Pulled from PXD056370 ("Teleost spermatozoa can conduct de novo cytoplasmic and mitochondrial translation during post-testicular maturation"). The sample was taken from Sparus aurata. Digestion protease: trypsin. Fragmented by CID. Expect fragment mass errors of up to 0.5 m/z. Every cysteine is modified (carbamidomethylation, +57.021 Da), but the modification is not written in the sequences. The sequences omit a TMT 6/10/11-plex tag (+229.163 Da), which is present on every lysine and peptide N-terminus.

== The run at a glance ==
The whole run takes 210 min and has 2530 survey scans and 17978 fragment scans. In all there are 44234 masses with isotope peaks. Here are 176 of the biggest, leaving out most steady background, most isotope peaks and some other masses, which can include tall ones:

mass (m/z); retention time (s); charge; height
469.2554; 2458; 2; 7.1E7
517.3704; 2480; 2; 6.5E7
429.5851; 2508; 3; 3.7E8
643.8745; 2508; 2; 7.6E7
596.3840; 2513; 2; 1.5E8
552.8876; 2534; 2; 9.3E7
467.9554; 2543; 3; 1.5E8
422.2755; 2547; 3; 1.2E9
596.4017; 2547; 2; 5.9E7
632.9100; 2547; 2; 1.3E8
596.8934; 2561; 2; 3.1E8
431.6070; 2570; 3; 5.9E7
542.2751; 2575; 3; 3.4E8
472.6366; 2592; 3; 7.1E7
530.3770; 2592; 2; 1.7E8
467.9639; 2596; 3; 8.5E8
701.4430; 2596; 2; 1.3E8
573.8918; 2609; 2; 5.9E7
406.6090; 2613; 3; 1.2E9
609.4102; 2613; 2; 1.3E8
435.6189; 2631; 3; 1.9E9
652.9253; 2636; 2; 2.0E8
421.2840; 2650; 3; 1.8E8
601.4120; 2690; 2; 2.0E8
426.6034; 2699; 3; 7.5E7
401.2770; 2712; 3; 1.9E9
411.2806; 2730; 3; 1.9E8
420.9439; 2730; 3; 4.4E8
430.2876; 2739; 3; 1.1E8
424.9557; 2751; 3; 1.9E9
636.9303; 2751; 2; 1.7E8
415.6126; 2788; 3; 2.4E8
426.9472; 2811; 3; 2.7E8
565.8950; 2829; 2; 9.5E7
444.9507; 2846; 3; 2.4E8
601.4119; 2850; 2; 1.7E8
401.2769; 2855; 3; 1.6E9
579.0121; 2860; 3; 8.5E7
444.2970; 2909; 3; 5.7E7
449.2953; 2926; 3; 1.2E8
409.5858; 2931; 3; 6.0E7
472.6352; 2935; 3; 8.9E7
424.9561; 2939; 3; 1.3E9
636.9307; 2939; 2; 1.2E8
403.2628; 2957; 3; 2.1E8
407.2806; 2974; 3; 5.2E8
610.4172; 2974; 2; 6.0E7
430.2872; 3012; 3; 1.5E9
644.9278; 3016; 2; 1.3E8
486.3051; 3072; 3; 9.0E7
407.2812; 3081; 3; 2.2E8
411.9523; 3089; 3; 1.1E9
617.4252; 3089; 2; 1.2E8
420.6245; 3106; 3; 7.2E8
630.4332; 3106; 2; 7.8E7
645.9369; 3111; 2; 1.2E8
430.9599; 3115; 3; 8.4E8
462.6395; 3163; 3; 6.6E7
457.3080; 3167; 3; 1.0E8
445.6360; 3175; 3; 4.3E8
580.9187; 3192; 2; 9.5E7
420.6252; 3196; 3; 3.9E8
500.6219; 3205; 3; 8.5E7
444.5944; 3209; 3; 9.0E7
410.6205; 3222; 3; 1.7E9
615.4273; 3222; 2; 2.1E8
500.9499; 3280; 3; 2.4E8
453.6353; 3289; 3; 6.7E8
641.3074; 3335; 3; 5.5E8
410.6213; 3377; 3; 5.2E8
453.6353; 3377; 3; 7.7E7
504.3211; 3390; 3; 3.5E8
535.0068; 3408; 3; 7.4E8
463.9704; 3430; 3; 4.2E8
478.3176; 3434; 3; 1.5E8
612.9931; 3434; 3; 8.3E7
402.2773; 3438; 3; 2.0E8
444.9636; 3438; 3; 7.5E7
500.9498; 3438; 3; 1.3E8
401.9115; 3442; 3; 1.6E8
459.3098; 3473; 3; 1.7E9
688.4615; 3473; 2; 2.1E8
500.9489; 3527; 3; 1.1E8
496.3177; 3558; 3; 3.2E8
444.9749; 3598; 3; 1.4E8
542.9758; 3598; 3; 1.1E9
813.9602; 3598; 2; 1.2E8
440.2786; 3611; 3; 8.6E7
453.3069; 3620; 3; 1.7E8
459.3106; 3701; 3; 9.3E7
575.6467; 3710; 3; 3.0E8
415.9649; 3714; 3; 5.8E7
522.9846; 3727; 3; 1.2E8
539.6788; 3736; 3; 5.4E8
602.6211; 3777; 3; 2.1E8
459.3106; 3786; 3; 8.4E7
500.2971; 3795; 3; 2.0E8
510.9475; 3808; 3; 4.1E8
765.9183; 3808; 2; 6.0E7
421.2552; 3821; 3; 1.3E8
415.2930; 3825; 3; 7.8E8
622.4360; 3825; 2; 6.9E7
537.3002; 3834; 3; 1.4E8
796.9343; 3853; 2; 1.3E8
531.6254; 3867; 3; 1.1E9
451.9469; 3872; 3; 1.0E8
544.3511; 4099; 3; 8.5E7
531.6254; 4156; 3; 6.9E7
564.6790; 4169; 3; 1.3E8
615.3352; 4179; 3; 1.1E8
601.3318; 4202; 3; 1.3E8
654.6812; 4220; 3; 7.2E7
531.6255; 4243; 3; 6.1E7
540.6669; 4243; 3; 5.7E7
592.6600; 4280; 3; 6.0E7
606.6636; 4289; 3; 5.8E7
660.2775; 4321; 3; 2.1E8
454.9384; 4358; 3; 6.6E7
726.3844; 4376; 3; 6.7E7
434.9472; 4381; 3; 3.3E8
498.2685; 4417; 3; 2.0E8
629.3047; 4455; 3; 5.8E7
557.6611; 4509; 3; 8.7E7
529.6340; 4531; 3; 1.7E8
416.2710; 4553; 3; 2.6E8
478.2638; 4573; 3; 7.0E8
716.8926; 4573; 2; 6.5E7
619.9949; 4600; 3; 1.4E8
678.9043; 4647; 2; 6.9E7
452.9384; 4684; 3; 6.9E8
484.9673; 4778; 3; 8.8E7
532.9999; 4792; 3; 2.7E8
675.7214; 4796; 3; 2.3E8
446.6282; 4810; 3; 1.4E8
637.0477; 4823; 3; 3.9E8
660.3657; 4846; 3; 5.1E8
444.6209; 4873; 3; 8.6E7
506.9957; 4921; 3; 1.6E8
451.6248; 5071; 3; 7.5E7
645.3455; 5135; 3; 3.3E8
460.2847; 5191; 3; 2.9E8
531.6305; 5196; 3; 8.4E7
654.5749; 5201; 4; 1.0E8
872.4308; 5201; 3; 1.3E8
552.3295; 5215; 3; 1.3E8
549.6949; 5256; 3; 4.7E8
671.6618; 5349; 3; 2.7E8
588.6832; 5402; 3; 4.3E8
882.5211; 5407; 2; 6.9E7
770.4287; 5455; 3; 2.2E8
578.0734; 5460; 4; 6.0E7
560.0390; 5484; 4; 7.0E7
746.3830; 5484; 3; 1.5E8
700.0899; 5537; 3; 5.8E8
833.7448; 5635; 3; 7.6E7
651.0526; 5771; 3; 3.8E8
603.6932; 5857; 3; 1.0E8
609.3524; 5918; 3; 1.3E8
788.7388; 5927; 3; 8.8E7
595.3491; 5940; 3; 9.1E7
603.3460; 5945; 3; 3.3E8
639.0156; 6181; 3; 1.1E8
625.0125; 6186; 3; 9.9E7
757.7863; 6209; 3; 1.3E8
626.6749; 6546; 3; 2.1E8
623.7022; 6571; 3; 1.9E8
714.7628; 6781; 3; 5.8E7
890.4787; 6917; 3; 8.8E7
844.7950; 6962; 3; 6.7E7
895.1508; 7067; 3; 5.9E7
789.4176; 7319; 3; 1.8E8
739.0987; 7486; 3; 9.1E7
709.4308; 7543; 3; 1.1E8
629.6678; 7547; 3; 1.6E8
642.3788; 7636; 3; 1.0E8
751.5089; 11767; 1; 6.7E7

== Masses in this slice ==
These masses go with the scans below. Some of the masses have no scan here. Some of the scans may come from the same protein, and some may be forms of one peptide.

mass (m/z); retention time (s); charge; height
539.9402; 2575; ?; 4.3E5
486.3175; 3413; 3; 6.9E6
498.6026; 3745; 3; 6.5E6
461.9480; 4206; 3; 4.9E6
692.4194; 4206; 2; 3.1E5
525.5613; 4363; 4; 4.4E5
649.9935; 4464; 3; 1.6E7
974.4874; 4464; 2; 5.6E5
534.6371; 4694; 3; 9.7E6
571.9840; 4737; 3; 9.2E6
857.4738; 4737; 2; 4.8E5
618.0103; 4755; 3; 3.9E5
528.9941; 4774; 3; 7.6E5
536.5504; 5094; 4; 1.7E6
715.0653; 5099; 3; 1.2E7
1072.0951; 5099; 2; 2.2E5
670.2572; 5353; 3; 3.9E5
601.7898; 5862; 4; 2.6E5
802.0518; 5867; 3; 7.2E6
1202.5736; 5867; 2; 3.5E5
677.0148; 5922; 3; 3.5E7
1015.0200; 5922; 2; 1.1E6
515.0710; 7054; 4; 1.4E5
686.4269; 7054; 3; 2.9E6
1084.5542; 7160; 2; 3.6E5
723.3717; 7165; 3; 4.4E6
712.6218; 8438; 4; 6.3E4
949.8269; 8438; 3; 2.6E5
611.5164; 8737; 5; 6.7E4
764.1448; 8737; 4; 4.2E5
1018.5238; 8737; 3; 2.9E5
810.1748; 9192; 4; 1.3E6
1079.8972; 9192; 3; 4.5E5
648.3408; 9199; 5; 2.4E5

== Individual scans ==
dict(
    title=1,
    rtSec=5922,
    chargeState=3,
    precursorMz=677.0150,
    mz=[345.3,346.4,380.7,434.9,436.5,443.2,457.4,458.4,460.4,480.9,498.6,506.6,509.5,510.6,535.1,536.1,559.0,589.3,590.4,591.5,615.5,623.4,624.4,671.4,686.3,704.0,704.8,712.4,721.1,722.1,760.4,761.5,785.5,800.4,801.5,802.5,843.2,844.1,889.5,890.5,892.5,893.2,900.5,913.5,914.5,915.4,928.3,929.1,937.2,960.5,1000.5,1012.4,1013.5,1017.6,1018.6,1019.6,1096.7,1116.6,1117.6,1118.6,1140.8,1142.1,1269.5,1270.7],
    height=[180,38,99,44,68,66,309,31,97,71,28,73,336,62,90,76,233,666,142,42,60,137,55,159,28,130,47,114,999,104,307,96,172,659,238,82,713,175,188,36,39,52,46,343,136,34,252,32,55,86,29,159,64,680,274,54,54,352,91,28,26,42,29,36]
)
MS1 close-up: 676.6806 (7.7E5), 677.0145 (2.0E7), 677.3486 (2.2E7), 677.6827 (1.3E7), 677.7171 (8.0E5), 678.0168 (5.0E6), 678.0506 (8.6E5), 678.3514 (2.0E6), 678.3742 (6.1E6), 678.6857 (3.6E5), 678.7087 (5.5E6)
Peptide call: IMDPNIVGAEHYDVAR (prob. 99%)
Assignments: 721.1 is y13++, 843.2 is b13++, 1017.6 is y9, 589.3 is b3, 800.4 is b5, 1116.6 is y10, 913.5 is b6, 509.5 is y9++, 760.4 is y6, 1018.6 is y9 M+1, 928.3 is b15++, 801.5 is b5 M+1, 559.0 is y10++, 889.5 is y7, 345.3 is y3, 785.5 is b12++, 671.4 is parent-H2O+++, 590.4 is b3 M+1, 623.4 is y5, 914.5 is b6 M+1, 704.0 is b11++, 380.7 is y6++, 460.4 is y4, 761.5 is y6 M+1, 1117.6 is y10 M+1, 960.5 is y8, 615.5 is y11++, 624.4 is y5 M+1, 892.5 is b14++, 890.5 is y7 M+1, 1000.5 is y9-NH3, 686.3 is b4, 1140.8 is b9

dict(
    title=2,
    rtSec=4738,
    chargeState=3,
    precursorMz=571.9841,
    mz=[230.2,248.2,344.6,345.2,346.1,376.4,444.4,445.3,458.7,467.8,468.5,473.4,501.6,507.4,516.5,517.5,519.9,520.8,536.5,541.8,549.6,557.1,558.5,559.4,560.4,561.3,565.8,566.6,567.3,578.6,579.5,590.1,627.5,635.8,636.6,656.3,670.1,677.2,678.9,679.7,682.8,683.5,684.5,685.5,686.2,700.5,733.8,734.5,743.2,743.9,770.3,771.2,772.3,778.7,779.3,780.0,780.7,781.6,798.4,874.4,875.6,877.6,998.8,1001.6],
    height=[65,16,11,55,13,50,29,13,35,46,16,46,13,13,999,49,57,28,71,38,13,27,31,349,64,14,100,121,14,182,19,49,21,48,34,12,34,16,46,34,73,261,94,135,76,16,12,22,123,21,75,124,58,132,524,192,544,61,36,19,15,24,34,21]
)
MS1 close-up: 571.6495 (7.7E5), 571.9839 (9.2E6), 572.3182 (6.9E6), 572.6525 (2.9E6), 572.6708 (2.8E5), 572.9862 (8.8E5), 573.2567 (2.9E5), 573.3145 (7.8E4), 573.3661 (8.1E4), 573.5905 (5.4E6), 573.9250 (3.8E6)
Peptide call: DVDKDFCK (prob. 99%)
Assignments: 516.5 is b5++, 559.4 is b3, 683.5 is y3, 578.6 is y5++, 685.5 is y7++, 684.5 is y3 M+1, 536.5 is y2, 560.4 is b3 M+1, 345.2 is b1, 376.4 is y1, 590.1 is b6++, 798.4 is y4, 670.1 is b7++, 444.4 is b2

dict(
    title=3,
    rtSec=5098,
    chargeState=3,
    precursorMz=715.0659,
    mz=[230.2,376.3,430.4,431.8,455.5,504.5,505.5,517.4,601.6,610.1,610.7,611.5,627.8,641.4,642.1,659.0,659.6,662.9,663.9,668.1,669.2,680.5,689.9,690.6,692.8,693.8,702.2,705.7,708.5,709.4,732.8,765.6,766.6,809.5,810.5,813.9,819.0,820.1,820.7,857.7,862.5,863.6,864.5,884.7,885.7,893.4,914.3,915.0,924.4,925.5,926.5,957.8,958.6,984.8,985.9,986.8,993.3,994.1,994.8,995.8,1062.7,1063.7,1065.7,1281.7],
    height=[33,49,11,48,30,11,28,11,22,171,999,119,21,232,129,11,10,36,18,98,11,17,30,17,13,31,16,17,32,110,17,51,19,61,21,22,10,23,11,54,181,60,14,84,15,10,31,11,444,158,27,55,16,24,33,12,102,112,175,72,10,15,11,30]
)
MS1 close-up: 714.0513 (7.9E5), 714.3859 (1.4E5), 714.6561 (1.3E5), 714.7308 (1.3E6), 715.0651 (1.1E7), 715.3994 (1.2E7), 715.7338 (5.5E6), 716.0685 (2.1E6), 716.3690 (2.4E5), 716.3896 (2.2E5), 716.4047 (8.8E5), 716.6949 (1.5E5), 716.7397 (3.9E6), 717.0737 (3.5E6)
Peptide call: SLSYEDKPPYEK (prob. 99%)
Assignments: 610.7 is y6++, 924.4 is b6, 641.4 is b7++, 862.5 is y5, 925.5 is b6 M+1, 709.4 is parent-H2O+++, 668.1 is y7++, 884.7 is b11++, 809.5 is b5, 863.6 is y5 M+1, 857.7 is y10++, 765.6 is y4, 376.3 is y1, 431.8 is y5++, 914.3 is y11++, 1281.7 is b7, 689.9 is b8++, 505.5 is y2, 820.1 is b10++, 601.6 is y6-H2O++, 813.9 is y9++, 810.5 is b5 M+1, 766.6 is y4 M+1

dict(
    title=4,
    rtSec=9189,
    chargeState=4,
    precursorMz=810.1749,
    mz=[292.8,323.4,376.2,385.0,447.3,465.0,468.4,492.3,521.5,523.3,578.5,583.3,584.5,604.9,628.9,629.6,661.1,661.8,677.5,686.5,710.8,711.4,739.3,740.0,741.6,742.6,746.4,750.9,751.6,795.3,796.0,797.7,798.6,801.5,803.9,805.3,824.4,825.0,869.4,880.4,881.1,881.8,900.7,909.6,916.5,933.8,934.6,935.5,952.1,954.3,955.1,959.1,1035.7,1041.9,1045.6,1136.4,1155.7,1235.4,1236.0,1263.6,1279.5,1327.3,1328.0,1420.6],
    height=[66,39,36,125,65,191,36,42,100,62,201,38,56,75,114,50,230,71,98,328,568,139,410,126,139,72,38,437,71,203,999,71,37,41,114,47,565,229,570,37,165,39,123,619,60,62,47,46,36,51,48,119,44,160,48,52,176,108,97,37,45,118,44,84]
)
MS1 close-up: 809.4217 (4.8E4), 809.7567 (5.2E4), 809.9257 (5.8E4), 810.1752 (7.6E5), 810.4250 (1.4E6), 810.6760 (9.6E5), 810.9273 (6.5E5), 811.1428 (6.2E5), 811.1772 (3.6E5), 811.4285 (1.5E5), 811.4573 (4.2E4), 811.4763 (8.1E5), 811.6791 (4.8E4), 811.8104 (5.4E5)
Peptide call: ALQESSEAYLVGLFEDTNLCAIHAK (prob. 99%)
Assignments: 796.0 is b13++, 909.6 is y14++, 869.4 is b14++, 824.4 is y12++, 750.9 is y11++, 739.3 is b12++, 686.5 is y10++, 578.5 is y8++, 465.0 is y6++, 1155.7 is y8 or b19++, 881.1 is y13++, 385.0 is y5++, 900.7 is y14-H2O++, 959.1 is y15++, 628.9 is y9++, 1235.4 is b20++, 521.5 is y7++, 1420.6 is b11, 292.8 is y3++, 447.3 is y2, 584.5 is y3, 1045.6 is b8, 376.2 is y1

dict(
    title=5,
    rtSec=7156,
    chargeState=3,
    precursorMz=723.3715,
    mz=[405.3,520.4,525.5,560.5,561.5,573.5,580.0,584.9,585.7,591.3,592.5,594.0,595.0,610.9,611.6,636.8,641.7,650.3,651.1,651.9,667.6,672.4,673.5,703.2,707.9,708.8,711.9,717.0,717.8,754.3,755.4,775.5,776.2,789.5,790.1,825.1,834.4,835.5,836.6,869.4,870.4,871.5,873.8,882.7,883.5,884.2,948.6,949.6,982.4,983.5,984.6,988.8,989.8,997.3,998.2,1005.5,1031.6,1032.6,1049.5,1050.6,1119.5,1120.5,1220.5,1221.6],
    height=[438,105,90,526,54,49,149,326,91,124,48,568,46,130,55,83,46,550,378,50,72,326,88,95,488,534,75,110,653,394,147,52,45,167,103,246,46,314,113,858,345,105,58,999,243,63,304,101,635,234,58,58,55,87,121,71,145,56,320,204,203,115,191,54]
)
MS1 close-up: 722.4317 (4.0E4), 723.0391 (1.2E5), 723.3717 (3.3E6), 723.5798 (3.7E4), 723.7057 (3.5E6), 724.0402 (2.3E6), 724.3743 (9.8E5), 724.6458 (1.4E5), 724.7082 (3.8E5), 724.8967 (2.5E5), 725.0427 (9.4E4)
Peptide call: ETLVYLTHLDYADTER (prob. 99%)
Assignments: 882.7 is b13++, 869.4 is y7, 717.8 is parent-H2O+++, 982.4 is y8, 594.0 is b8++, 650.3 is b9++, 560.5 is y9++, 707.9 is b10++, 405.3 is y3, 754.3 is y6, 870.4 is y7 M+1, 584.9 is b8-H2O++, 672.4 is b4, 1049.5 is b7, 835.5 is b5, 948.6 is b6, 825.1 is b12++, 983.5 is y8 M+1, 1050.6 is b7 M+1, 1119.5 is y9, 1220.5 is y10, 789.5 is b11++ or y13-H2O++, 755.4 is y6 M+1, 1031.6 is b7-H2O, 610.9 is y10++, 591.3 is y5, 1120.5 is y9 M+1, 836.6 is b5 M+1, 949.6 is b6 M+1, 525.5 is b7++, 673.5 is b4 M+1, 997.3 is b15++, 667.6 is y11++, 1032.6 is b7-H2O M+1, 1221.6 is y10 M+1, 573.5 is b3, 592.5 is y5 M+1

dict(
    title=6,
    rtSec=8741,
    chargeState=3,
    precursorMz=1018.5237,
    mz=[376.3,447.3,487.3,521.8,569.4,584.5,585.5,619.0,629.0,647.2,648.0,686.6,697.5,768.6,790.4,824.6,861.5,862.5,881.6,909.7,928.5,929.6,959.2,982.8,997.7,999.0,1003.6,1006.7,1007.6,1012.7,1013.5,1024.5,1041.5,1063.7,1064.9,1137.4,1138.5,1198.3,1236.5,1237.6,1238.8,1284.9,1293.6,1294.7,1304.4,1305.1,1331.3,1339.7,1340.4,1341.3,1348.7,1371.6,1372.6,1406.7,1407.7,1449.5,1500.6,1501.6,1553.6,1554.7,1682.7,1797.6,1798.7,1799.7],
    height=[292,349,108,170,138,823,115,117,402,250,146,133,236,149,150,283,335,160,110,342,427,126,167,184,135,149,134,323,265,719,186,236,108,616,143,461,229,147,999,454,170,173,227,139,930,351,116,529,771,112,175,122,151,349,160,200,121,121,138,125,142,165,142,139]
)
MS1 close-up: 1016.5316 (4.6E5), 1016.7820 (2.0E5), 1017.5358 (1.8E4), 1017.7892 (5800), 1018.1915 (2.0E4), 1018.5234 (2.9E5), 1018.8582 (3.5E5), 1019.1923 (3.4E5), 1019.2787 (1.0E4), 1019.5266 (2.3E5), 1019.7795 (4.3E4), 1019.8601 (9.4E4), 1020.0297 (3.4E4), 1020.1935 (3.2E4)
Against scan 4, this peptide measures about 184.12 Da lighter. Recurring here: scan 4's y1, y2, y3, y9++, y10++, y12++, y14++ and y15++. Shifted by that mass: that scan's b8 to 861.5 (b6 here), b11 to 1236.5 (b9 here).
Peptide call: QESSEAYLVGLFEDTNLCAIHAK (prob. 99%)
Assignments: 1236.5 is b9, 1304.4 is b21++, 584.5 is y3, 1012.7 is parent-H2O+++, 1063.7 is b17++, 1339.7 is b22++, 1137.4 is b8, 1237.6 is b9 M+1, 928.5 is y6, 629.0 is y9++, 447.3 is y2, 1406.7 is b11, 909.7 is y14++, 861.5 is b6, 1006.7 is b16++ or y16-H2O++, 376.3 is y1, 824.6 is y12++, 1024.5 is b7, 697.5 is y4, 1138.5 is b8 M+1, 1293.6 is b10, 1348.7 is y22++, 959.2 is y15++, 1407.7 is b11 M+1, 862.5 is b6 M+1, 790.4 is b5, 768.6 is y5, 1682.7 is b13, 1294.7 is b10 M+1, 569.4 is b8++ or y8-H2O++, 1553.6 is b12, 686.6 is y10++, 929.6 is y6 M+1, 1554.7 is b12 M+1, 1371.6 is y10, 1500.6 is y11, 1501.6 is y11 M+1, 619.0 is b9++, 585.5 is y3 M+1, 1041.5 is y7, 487.3 is b2

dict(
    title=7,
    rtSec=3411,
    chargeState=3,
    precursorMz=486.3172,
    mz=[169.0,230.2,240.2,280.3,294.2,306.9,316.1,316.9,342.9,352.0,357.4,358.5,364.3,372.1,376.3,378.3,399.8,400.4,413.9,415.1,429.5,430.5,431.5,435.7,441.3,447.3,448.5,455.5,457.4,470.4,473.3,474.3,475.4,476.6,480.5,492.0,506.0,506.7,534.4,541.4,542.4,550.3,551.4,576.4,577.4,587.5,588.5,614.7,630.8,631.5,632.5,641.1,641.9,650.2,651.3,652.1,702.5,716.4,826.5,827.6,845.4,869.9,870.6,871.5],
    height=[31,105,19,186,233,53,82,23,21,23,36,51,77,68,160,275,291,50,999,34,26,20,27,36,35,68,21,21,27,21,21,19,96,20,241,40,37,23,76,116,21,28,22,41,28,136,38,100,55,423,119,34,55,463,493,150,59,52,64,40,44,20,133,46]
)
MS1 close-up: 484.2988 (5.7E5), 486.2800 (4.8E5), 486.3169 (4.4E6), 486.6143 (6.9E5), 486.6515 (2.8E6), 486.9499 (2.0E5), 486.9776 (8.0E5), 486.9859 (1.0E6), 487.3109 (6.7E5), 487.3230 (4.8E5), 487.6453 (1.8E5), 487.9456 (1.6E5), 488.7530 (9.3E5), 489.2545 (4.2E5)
Peptide call: KPAAPSAK (prob. 99%)
Assignments: 413.9 is b4++, 631.5 is y4, 378.3 is b3++ or y6-H2O++, 480.5 is parent-H2O+++, 294.2 is b1++, 376.3 is y1, 587.5 is b1, 870.6 is y7, 632.5 is y4 M+1, 541.4 is b7++, 316.1 is y4++, 534.4 is y3, 447.3 is y2, 702.5 is y5, 871.5 is y7 M+1, 588.5 is b1 M+1, 506.0 is b6++, 352.0 is y5++, 448.5 is y2 M+1

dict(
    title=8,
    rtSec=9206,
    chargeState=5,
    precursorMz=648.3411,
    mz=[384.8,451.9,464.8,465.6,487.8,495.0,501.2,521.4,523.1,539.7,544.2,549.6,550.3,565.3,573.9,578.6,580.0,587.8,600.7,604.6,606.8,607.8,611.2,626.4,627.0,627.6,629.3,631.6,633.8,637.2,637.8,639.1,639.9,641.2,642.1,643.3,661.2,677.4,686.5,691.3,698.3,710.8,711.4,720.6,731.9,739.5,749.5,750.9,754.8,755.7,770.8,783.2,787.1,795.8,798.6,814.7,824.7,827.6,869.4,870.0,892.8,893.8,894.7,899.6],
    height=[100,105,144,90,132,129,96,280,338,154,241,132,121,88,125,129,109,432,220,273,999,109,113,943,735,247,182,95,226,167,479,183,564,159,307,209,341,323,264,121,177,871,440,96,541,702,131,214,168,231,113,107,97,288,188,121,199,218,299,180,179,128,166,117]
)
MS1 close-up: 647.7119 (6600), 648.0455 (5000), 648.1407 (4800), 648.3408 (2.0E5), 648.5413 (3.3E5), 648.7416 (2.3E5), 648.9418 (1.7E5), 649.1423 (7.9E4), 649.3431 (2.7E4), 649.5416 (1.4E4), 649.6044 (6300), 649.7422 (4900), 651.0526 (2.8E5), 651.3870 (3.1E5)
Peptide call: ALQESSEAYLVGLFEDTNLCAIHAK (prob. 99%)
Assignments: 606.8 is y14+++, 739.5 is b12++, 639.9 is y15+++, 731.9 is y17+++, 587.8 is y13+++, 677.4 is y16+++, 824.7 is y12++

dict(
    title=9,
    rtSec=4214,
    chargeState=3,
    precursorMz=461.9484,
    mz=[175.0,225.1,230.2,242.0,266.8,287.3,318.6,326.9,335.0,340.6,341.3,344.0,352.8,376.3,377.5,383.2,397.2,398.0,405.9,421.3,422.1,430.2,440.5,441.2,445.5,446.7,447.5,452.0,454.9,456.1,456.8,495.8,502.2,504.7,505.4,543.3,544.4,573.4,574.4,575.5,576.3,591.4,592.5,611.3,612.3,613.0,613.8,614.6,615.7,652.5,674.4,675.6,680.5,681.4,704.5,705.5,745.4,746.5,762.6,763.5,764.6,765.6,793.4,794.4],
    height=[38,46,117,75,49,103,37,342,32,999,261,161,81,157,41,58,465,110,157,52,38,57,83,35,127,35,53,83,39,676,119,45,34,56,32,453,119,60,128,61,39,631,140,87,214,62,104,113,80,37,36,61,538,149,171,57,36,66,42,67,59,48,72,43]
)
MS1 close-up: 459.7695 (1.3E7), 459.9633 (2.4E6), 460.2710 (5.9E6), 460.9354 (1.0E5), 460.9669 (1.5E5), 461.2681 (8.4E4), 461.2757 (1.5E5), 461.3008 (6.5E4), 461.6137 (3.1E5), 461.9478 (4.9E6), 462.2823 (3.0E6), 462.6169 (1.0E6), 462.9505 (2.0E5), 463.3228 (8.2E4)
Peptide call: EALHLQSK (prob. 98%)
Assignments: 340.6 is b4++, 456.1 is parent-H2O+++, 591.4 is y3, 680.5 is b4, 397.2 is b5++, 543.3 is b3, 704.5 is y4, 344.0 is y4-H2O++, 376.3 is y1, 681.4 is b4 M+1, 592.5 is y3 M+1, 574.4 is y3-NH3, 544.4 is b3 M+1, 352.8 is y4++, 575.5 is y3-NH3 M+1, 573.4 is y3-H2O, 430.2 is b2, 705.5 is y4 M+1, 421.3 is y5++, 377.5 is y1 M+1

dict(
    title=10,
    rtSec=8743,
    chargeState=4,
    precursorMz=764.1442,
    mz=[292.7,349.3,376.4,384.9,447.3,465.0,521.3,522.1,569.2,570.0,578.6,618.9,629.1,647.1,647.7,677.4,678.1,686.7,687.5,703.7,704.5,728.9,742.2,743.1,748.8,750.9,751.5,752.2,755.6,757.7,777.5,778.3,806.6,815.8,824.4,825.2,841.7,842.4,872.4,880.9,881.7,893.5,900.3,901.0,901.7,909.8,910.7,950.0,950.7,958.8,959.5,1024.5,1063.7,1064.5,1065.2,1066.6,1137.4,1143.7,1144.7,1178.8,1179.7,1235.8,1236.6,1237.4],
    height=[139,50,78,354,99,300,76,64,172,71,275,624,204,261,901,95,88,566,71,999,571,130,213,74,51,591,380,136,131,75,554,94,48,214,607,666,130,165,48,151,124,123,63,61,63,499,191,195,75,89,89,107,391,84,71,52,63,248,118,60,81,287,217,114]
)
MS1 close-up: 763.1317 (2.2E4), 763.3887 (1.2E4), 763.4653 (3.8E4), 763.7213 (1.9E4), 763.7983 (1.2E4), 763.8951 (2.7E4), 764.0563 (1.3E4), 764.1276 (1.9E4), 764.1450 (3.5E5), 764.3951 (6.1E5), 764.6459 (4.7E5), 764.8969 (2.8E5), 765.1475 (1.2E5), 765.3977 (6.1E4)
The same neutral mass as scan 6, in a different charge state and at about the same time. The peaks in common include scan 6's b17++, y1, y2, y9++, y10++, y12++, y14++ and y15++.
Peptide call: QESSEAYLVGLFEDTNLCAIHAK (prob. 98%)
Assignments: 703.7 is b11++, 824.4 is y12++, 750.9 is y11++, 686.7 is y10++, 777.5 is b12++, 909.8 is y14++, 1063.7 is b17++, 384.9 is y5++, 465.0 is y6++, 1235.8 is b20++, 578.6 is y8++, 1143.7 is b18++, 629.1 is y9++, 950.0 is b15++ or y15-H2O++, 842.4 is b13++, 880.9 is y13++, 292.7 is y3++, 755.6 is y18+++, 1024.5 is b7, 447.3 is y2, 958.8 is y15++, 376.4 is y1, 521.3 is y7++, 349.3 is y4++

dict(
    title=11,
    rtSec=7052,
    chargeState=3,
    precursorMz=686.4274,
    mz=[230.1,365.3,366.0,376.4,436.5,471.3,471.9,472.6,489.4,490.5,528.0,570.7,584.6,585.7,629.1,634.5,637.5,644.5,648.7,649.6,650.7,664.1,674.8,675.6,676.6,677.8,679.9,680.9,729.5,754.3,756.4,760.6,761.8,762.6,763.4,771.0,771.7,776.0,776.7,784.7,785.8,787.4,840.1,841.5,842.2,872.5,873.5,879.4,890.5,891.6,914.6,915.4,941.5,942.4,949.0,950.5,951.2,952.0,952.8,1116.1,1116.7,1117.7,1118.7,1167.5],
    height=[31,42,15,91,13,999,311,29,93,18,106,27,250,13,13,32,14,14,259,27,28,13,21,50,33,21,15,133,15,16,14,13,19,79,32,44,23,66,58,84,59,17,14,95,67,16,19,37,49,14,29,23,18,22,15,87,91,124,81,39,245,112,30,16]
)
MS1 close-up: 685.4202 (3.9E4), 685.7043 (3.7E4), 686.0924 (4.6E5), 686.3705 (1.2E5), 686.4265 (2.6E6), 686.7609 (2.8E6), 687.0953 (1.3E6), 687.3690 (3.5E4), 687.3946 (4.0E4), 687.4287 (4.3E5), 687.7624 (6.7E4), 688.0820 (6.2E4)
Peptide call: AAKPDLIQSWIK (prob. 99%)
Assignments: 471.3 is b5++ or y2-H2O, 648.7 is b8++, 584.6 is b7++, 1116.7 is y7, 680.9 is parent-H2O+++, 1117.7 is y7 M+1, 528.0 is b6++, 841.5 is b11++, 489.4 is y2, 376.4 is y1, 784.7 is b10++, 762.6 is y4, 776.0 is b10-H2O++, 675.6 is y3, 890.5 is y5, 365.3 is b3++, 879.4 is y11++, 763.4 is y4 M+1, 490.5 is y2 M+1, 891.6 is y5 M+1

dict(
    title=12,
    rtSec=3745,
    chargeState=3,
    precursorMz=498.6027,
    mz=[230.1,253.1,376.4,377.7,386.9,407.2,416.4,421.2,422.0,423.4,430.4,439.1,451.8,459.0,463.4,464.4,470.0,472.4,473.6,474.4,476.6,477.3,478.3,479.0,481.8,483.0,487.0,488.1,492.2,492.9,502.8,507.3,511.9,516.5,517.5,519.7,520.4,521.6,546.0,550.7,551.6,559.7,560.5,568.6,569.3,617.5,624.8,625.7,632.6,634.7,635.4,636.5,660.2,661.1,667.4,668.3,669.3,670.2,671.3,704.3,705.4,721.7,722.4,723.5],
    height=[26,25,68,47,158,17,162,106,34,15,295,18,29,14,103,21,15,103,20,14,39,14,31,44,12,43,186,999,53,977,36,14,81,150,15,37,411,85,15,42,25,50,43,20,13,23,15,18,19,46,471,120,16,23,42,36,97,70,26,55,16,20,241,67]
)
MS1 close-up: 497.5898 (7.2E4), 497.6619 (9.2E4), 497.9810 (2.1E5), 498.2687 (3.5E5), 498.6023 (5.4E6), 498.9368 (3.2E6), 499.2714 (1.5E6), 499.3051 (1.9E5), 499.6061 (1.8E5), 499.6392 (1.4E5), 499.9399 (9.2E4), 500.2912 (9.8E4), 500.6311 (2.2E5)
Peptide call: LLQDCDGSK (prob. 30%)
Assignments: 488.1 is b6++, 492.9 is parent-H2O+++, 635.4 is y4, 520.4 is y3, 430.4 is b5++, 516.5 is b7++, 636.5 is y4 M+1, 421.2 is b5-H2O++, 463.4 is y2, 521.6 is y3 M+1, 376.4 is y1, 464.4 is y2 M+1

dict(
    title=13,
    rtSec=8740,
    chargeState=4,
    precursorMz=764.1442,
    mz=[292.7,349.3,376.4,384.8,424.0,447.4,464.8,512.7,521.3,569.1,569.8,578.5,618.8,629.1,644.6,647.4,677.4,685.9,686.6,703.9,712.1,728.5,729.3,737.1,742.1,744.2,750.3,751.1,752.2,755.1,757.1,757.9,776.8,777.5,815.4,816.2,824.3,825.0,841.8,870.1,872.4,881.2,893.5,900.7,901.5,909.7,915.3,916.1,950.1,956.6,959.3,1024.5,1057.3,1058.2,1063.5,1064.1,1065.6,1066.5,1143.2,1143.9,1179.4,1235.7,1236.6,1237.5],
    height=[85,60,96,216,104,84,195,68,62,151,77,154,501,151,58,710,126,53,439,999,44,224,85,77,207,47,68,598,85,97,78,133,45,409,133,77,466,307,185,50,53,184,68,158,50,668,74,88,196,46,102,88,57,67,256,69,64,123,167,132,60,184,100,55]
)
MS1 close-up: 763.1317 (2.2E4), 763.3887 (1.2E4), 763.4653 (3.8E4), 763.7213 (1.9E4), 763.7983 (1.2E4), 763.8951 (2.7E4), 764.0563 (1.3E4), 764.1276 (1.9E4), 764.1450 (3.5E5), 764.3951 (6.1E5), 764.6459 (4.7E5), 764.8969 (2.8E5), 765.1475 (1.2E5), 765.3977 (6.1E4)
The same precursor as scan 10 and at about the same time. Shared peaks include that scan's y8++, y9++, y10++, y11++, y12++, y13++, y14++ and y15++.
Peptide call: QESSEAYLVGLFEDTNLCAIHAK (prob. 99%)
Assignments: 703.9 is b11++, 647.4 is b10++, 909.7 is y14++, 751.1 is y11++, 618.8 is b9++, 824.3 is y12++, 686.6 is y10++, 777.5 is b12++, 1063.5 is b17++, 384.8 is y5++, 742.1 is y11-H2O++, 950.1 is b15++ or y15-H2O++, 464.8 is y6++, 841.8 is b13++, 1235.7 is b20++, 881.2 is y13++, 900.7 is y14-H2O++, 578.5 is y8++, 629.1 is y9++, 815.4 is y12-H2O++, 1143.9 is b18++, 959.3 is y15++, 376.4 is y1, 1024.5 is b7, 292.7 is y3++, 447.4 is y2, 521.3 is y7++, 349.3 is y4++

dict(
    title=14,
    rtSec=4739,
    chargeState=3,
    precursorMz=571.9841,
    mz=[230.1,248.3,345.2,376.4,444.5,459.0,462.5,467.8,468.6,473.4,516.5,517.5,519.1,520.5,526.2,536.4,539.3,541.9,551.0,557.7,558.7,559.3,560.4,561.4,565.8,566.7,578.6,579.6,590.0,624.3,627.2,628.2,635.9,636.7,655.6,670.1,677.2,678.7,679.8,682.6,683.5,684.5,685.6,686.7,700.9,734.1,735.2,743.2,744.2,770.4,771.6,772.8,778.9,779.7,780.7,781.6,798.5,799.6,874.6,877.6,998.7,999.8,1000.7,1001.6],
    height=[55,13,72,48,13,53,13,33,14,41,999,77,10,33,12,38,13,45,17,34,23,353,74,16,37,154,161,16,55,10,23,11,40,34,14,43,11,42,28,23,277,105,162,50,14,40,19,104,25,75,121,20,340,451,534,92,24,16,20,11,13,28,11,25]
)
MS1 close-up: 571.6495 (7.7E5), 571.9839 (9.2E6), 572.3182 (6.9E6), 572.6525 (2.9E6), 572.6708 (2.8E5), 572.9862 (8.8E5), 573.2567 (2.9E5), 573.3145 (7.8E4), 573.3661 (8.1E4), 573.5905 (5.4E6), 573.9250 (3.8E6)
The same precursor as scan 2 and at about the same time. Recurring here: that scan's b6++, b7++, y1, y2, y3, y4, y5++ and y7++.
Peptide call: DVDKDFCK (prob. 99%)
Assignments: 516.5 is b5++, 559.3 is b3, 683.5 is y3, 685.6 is y7++, 578.6 is y5++, 684.5 is y3 M+1, 560.4 is b3 M+1, 345.2 is b1, 590.0 is b6++, 459.0 is b4++, 376.4 is y1, 670.1 is b7++, 635.9 is y6++, 536.4 is y2, 798.5 is y4, 799.6 is y4 M+1

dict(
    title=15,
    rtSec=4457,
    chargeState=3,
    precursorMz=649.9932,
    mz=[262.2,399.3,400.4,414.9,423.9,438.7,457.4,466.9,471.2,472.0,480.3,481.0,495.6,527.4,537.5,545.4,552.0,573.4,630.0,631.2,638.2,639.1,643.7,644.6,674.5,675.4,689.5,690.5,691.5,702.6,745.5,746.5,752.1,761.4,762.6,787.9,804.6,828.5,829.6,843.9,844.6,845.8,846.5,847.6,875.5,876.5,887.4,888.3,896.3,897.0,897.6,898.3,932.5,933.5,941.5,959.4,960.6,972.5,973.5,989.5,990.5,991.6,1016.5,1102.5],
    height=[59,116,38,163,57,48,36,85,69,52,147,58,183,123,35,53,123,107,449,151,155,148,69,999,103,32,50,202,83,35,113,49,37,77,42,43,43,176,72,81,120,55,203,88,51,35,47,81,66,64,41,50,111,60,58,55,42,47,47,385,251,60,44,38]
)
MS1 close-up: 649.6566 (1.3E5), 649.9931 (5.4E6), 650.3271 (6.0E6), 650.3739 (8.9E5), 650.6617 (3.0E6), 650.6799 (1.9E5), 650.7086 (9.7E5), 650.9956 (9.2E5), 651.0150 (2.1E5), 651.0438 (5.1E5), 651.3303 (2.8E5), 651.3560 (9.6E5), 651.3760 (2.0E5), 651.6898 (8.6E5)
Peptide call: ESVEATIGGNAYQHSR (prob. 99%)
Assignments: 630.0 is b11++, 989.5 is y9, 990.5 is y9 M+1, 846.5 is b6, 690.5 is y5, 495.6 is y9++, 828.5 is b6-H2O, 638.2 is y12++, 480.3 is b7++, 527.4 is y4 or b3-H2O, 552.0 is y10++, 399.3 is y3, 745.5 is b5, 932.5 is y8, 674.5 is b4, 847.6 is b6 M+1, 466.9 is y8++, 691.5 is y5 M+1, 843.9 is b14++, 761.4 is y6, 829.6 is b6-H2O M+1, 933.5 is y8 M+1, 262.2 is y2, 545.4 is b3, 875.5 is y7, 746.5 is b5 M+1, 972.5 is y9-NH3, 762.6 is y6 M+1, 1102.5 is y10, 400.4 is y3 M+1, 752.1 is y14++, 876.5 is y7 M+1, 537.5 is b9++, 675.4 is b4 M+1

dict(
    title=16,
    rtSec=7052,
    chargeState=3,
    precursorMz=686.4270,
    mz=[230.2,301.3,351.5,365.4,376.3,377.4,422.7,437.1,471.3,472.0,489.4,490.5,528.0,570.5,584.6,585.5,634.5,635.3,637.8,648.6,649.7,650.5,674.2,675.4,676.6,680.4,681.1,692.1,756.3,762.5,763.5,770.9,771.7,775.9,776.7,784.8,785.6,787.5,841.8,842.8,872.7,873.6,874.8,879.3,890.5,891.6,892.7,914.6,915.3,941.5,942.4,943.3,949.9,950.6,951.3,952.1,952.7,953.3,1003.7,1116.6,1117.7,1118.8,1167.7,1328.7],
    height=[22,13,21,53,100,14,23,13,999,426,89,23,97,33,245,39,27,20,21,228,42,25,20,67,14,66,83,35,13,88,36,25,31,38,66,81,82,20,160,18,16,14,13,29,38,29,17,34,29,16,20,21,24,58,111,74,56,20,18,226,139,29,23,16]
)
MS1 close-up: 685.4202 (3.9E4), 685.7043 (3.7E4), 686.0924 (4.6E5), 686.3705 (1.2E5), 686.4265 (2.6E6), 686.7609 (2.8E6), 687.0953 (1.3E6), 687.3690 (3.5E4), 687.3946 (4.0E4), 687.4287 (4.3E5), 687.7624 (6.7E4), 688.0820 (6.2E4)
Same precursor as scan 11 and at about the same time. The peaks in common include that scan's b11++, y1, y2, y3, y4, y5, y7 and y11++.
Peptide call: AAKPDLIQSWIK (prob. 99%)
Assignments: 471.3 is y2-H2O or b5++, 584.6 is b7++, 648.6 is b8++, 1116.6 is y7, 841.8 is b11++, 1117.7 is y7 M+1, 376.3 is y1, 528.0 is b6++, 489.4 is y2, 762.5 is y4, 784.8 is b10++, 675.4 is y3, 365.4 is b3++, 890.5 is y5, 763.5 is y4 M+1, 692.1 is b9++, 879.3 is y11++, 490.5 is y2 M+1, 1167.7 is b7, 1003.7 is y6, 1328.7 is y9, 377.4 is y1 M+1, 676.6 is y3 M+1

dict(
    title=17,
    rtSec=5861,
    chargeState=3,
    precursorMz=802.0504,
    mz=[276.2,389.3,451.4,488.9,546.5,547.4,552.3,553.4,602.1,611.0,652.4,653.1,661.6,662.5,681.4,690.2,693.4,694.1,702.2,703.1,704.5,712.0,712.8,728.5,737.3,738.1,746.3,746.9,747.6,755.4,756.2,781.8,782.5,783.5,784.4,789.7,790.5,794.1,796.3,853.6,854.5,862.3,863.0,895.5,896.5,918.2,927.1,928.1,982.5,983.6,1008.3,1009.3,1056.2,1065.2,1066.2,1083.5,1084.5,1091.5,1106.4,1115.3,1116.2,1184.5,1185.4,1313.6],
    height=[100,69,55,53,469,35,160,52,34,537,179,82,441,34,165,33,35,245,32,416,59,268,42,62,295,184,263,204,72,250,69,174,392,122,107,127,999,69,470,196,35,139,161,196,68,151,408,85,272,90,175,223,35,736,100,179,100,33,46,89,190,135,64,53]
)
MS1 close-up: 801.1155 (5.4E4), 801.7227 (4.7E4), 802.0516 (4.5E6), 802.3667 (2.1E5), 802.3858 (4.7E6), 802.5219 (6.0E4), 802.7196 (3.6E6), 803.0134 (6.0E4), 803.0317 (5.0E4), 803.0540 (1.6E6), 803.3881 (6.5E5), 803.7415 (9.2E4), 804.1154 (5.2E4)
Peptide call: YHSSQSGDETTSLTEYLTR (prob. 99%)
Assignments: 1065.2 is b17++, 611.0 is b9++, 796.3 is parent-H2O+++, 546.5 is b8++, 661.6 is b10++, 927.1 is b15++, 782.5 is y6, 982.5 is y8, 712.0 is b11++, 746.3 is b12-H2O++, 755.4 is b12++, 895.5 is y7, 853.6 is b14-H2O++, 1083.5 is y9, 652.4 is b10-H2O++, 1008.3 is b16++, 681.4 is y5, 552.3 is y4, 862.3 is b14++, 1184.5 is y10, 783.5 is y6 M+1, 276.2 is y2, 1084.5 is y9 M+1, 983.6 is y8 M+1, 1115.3 is b18++, 389.3 is y3, 896.5 is y7 M+1, 1185.4 is y10 M+1, 704.5 is b4, 1313.6 is y11, 488.9 is b7++, 553.4 is y4 M+1, 1091.5 is b8

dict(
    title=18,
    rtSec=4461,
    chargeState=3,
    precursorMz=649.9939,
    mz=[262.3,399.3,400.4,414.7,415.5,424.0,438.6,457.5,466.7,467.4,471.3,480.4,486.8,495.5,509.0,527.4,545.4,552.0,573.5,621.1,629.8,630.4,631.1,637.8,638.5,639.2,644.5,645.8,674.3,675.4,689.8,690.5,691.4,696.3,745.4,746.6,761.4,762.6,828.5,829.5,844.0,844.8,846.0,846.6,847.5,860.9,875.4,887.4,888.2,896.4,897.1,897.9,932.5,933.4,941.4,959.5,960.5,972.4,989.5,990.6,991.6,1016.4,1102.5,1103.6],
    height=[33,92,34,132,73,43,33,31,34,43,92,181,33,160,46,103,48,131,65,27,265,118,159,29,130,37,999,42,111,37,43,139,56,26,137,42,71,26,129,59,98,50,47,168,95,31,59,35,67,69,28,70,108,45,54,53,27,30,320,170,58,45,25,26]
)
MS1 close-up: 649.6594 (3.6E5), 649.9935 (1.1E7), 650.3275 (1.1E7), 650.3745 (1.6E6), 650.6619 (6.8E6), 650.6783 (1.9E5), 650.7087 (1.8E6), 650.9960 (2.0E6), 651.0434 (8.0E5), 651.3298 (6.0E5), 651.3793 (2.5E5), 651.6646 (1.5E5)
The same precursor as scan 15 and at about the same time. Recurring here: scan 15's y7, y8, y8++, y9, y9++, y10, y10++ and y12++.
Peptide call: ESVEATIGGNAYQHSR (prob. 99%)
Assignments: 989.5 is y9, 629.8 is b11++, 480.4 is b7++, 990.6 is y9 M+1, 846.6 is b6, 495.5 is y9++, 690.5 is y5, 745.4 is b5, 552.0 is y10++, 828.5 is b6-H2O, 674.3 is b4, 932.5 is y8, 527.4 is y4, 844.0 is b14++, 847.5 is b6 M+1, 399.3 is y3, 761.4 is y6, 875.4 is y7, 829.5 is b6-H2O M+1, 691.4 is y5 M+1, 545.4 is b3, 933.4 is y8 M+1, 746.6 is b5 M+1, 675.4 is b4 M+1, 400.4 is y3 M+1, 466.7 is y8++, 262.3 is y2, 637.8 is y12++, 1102.5 is y10

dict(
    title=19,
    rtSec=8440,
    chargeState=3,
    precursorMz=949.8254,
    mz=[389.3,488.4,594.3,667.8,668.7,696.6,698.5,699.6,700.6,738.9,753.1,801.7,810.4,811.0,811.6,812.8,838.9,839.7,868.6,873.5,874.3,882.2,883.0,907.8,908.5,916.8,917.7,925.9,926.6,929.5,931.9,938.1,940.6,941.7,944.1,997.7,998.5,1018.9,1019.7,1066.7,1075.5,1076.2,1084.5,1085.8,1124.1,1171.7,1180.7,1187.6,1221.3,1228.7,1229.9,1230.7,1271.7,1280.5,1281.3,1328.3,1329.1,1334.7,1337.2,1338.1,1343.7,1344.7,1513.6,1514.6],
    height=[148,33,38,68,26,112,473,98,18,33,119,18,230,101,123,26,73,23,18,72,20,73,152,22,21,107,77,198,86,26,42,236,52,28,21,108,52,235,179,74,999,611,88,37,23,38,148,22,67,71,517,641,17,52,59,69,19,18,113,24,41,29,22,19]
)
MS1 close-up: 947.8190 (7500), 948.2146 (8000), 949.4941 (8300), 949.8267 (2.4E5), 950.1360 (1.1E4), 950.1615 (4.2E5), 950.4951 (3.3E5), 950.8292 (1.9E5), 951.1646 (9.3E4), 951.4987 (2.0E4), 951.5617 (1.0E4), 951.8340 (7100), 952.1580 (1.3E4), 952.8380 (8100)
Peptide call: AAFSHDLSEFGLDGSSGELPLVTIR (prob. 99%)
Assignments: 1075.5 is b19++, 1229.9 is b22++ or y23-H2O++, 698.5 is y6, 1018.9 is b18++, 810.4 is b13++, 925.9 is b16++, 1180.7 is b21++, 389.3 is y3, 811.6 is y7, 753.1 is b12++, 1337.2 is b24++, 696.6 is b11++, 997.7 is y9, 916.8 is b16-H2O++, 699.6 is y6 M+1, 1084.5 is y10, 838.9 is b14++, 873.5 is b15-H2O++, 1228.7 is y12, 1328.3 is b24-H2O++, 667.8 is b10++, 1221.3 is b22-H2O++, 998.5 is y9 M+1, 940.6 is y8, 1343.7 is y13, 594.3 is b9++, 1171.7 is y11, 488.4 is y4, 1344.7 is y13 M+1, 941.7 is y8 M+1, 812.8 is y7 M+1, 1124.1 is b20++, 1187.6 is b9, 1334.7 is b10

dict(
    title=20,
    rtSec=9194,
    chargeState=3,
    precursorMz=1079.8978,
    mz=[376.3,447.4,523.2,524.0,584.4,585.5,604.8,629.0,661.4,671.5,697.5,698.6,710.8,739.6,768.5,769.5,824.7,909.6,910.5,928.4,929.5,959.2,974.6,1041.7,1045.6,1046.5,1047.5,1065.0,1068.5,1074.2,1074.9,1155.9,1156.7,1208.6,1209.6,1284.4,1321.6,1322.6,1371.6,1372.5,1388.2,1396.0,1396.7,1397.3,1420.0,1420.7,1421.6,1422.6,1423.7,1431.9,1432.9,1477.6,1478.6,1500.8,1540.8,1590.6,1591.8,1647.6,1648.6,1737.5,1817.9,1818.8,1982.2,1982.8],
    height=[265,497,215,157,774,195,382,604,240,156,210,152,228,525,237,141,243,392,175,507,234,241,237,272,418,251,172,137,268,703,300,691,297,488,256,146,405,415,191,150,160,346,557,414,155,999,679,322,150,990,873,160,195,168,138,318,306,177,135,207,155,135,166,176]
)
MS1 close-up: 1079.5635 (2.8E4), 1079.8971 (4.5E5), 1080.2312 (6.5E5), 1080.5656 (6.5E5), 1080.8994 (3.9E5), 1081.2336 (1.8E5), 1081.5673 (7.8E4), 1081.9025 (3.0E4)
Same neutral mass as scan 4, at another charge and at about the same time. Shared peaks include that scan's b12++, y1, y2, y3, y9++, y12++, y14++ and y15++.
Peptide call: ALQESSEAYLVGLFEDTNLCAIHAK (prob. 99%)
Assignments: 1420.7 is b11, 1431.9 is b24++, 584.4 is y3, 1074.2 is parent-H2O+++, 1155.9 is b19++ or y8, 1421.6 is b11 M+1, 629.0 is y9++, 1396.7 is b23++, 739.6 is b12++, 928.4 is y6, 447.4 is y2, 1208.6 is b9, 1045.6 is b8, 1322.6 is b10 M+1, 1321.6 is b10, 909.6 is y14++, 1041.7 is y7, 376.3 is y1, 1209.6 is b9 M+1, 1046.5 is b8 M+1, 824.7 is y12++, 959.2 is y15++, 768.5 is y5, 974.6 is b7, 929.5 is y6 M+1, 697.5 is y4, 585.5 is y3 M+1, 1371.6 is y10, 1500.8 is y11, 1982.2 is b16, 1477.6 is b12, 671.5 is b4, 1817.9 is y14, 1372.5 is y10 M+1, 1284.4 is y21++, 769.5 is y5 M+1, 1818.8 is y14 M+1

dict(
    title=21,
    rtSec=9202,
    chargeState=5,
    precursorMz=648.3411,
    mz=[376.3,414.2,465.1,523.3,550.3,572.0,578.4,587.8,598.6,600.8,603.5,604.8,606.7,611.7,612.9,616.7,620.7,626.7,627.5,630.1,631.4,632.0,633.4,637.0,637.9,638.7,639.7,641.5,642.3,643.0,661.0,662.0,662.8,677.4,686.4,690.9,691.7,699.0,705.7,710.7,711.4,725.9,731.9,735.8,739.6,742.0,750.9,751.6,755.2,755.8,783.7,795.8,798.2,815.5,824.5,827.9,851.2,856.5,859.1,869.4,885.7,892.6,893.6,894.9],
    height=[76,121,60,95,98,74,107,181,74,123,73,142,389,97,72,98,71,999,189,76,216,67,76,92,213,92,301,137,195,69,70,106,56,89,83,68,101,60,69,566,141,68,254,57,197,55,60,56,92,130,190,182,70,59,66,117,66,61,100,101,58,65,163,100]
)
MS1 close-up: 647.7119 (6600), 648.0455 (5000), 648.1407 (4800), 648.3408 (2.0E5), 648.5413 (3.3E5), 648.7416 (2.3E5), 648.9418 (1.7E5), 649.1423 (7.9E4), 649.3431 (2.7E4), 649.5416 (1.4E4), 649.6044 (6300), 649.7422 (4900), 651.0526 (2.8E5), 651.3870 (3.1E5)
The same precursor as scan 8 and at about the same time. Shared peaks include that scan's b12++, y12++, y14+++ and y15+++.
Peptide call: ALQESSEAYLVGLFEDTNLCAIHAK (prob. 99%)
Assignments: 606.7 is y14+++, 639.7 is y15+++, 739.6 is b12++, 795.8 is b13++, 414.2 is b2, 578.4 is y8++, 869.4 is b14++, 686.4 is y10++, 376.3 is y1, 824.5 is y12++

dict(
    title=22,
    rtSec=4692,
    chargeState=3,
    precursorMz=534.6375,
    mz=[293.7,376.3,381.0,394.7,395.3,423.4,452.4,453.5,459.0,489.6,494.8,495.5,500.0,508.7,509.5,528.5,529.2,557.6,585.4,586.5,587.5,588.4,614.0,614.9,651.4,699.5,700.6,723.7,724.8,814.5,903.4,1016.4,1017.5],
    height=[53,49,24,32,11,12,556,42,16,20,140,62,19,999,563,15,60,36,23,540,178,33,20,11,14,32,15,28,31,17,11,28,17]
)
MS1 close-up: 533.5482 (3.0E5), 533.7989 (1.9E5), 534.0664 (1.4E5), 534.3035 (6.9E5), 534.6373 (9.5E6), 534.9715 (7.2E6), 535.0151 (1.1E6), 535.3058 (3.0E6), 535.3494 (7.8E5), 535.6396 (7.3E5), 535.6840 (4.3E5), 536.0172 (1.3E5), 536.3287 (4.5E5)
Peptide call: SNYGHDIPLK (prob. 99%)
Assignments: 508.7 is b7++, 452.4 is b6++, 586.5 is y3, 587.5 is y3 M+1, 293.7 is y3++, 376.3 is y1, 394.7 is b5++, 699.5 is y4, 1016.4 is b7, 614.0 is b9++, 1017.5 is b7 M+1, 814.5 is y5, 700.6 is y4 M+1, 903.4 is b6

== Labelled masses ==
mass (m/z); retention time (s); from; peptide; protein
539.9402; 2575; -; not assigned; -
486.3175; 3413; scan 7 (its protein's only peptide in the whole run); KPAAPSAK; RPL24 (rests on one peptide)
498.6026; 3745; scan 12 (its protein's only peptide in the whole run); LLQDCDGSK (only a guess); baz1a, if the peptide is right (rests on one peptide)
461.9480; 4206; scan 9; EALHLQSK; cfap210
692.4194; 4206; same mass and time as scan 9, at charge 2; EALHLQSK; cfap210
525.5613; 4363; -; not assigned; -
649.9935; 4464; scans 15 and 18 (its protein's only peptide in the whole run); ESVEATIGGNAYQHSR; DYNLT1 (rests on one peptide)
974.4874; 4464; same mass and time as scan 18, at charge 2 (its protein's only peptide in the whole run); ESVEATIGGNAYQHSR; DYNLT1 (rests on one peptide)
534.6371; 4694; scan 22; SNYGHDIPLK; PSMA3
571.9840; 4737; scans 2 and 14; DVDKDFCK; cfap210
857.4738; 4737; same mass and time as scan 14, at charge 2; DVDKDFCK; cfap210
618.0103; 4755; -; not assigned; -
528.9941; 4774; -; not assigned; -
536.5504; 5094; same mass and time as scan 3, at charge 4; SLSYEDKPPYEK; VRK1
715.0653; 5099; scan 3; SLSYEDKPPYEK; VRK1
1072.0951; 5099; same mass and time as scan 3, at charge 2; SLSYEDKPPYEK; VRK1
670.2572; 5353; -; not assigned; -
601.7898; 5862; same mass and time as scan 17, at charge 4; YHSSQSGDETTSLTEYLTR; HSP90AB1
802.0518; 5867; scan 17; YHSSQSGDETTSLTEYLTR; HSP90AB1
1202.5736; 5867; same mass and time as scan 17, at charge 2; YHSSQSGDETTSLTEYLTR; HSP90AB1
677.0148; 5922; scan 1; IMDPNIVGAEHYDVAR; ATP5F1B
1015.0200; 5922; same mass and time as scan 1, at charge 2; IMDPNIVGAEHYDVAR; ATP5F1B
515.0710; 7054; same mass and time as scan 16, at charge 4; AAKPDLIQSWIK; VRK1
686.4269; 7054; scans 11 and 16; AAKPDLIQSWIK; VRK1
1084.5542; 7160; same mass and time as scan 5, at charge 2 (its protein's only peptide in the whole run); ETLVYLTHLDYADTER; XPO1 (rests on one peptide)
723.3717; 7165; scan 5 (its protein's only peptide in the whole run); ETLVYLTHLDYADTER; XPO1 (rests on one peptide)
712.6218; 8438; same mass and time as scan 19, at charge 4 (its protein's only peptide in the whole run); AAFSHDLSEFGLDGSSGELPLVTIR; PDIA3 (rests on one peptide)
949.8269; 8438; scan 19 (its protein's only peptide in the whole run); AAFSHDLSEFGLDGSSGELPLVTIR; PDIA3 (rests on one peptide)
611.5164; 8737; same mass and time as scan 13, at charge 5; QESSEAYLVGLFEDTNLCAIHAK; Core Histone H2A/H2B/H3 domain-containing protein (A0A671TM75)
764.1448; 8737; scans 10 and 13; QESSEAYLVGLFEDTNLCAIHAK; Core Histone H2A/H2B/H3 domain-containing protein (A0A671TM75)
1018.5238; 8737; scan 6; QESSEAYLVGLFEDTNLCAIHAK; Core Histone H2A/H2B/H3 domain-containing protein (A0A671TM75)
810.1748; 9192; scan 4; ALQESSEAYLVGLFEDTNLCAIHAK; Core Histone H2A/H2B/H3 domain-containing protein (A0A671TM75)
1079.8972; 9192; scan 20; ALQESSEAYLVGLFEDTNLCAIHAK; Core Histone H2A/H2B/H3 domain-containing protein (A0A671TM75)
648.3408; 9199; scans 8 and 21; ALQESSEAYLVGLFEDTNLCAIHAK; Core Histone H2A/H2B/H3 domain-containing protein (A0A671TM75)

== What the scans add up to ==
- Scans 2, 9 and 14: 2 peptides of Cilia and flagella associated protein 210 (cfap210, A0A671YUD5). These scans cover residues 111-118 and 215-222 of its 591 residues.
- Scans 3, 11 and 16: 2 peptides of non-specific serine/threonine protein kinase (VRK1, A0A671XG79). These scans cover residues 90-101 and 308-319 of its 438 residues.
- Scans 4, 6, 8, 10, 13, 20 and 21: 2 peptides of Core Histone H2A/H2B/H3 domain-containing protein (A0A671TM75). These scans cover residues 176-200 of its 220 residues.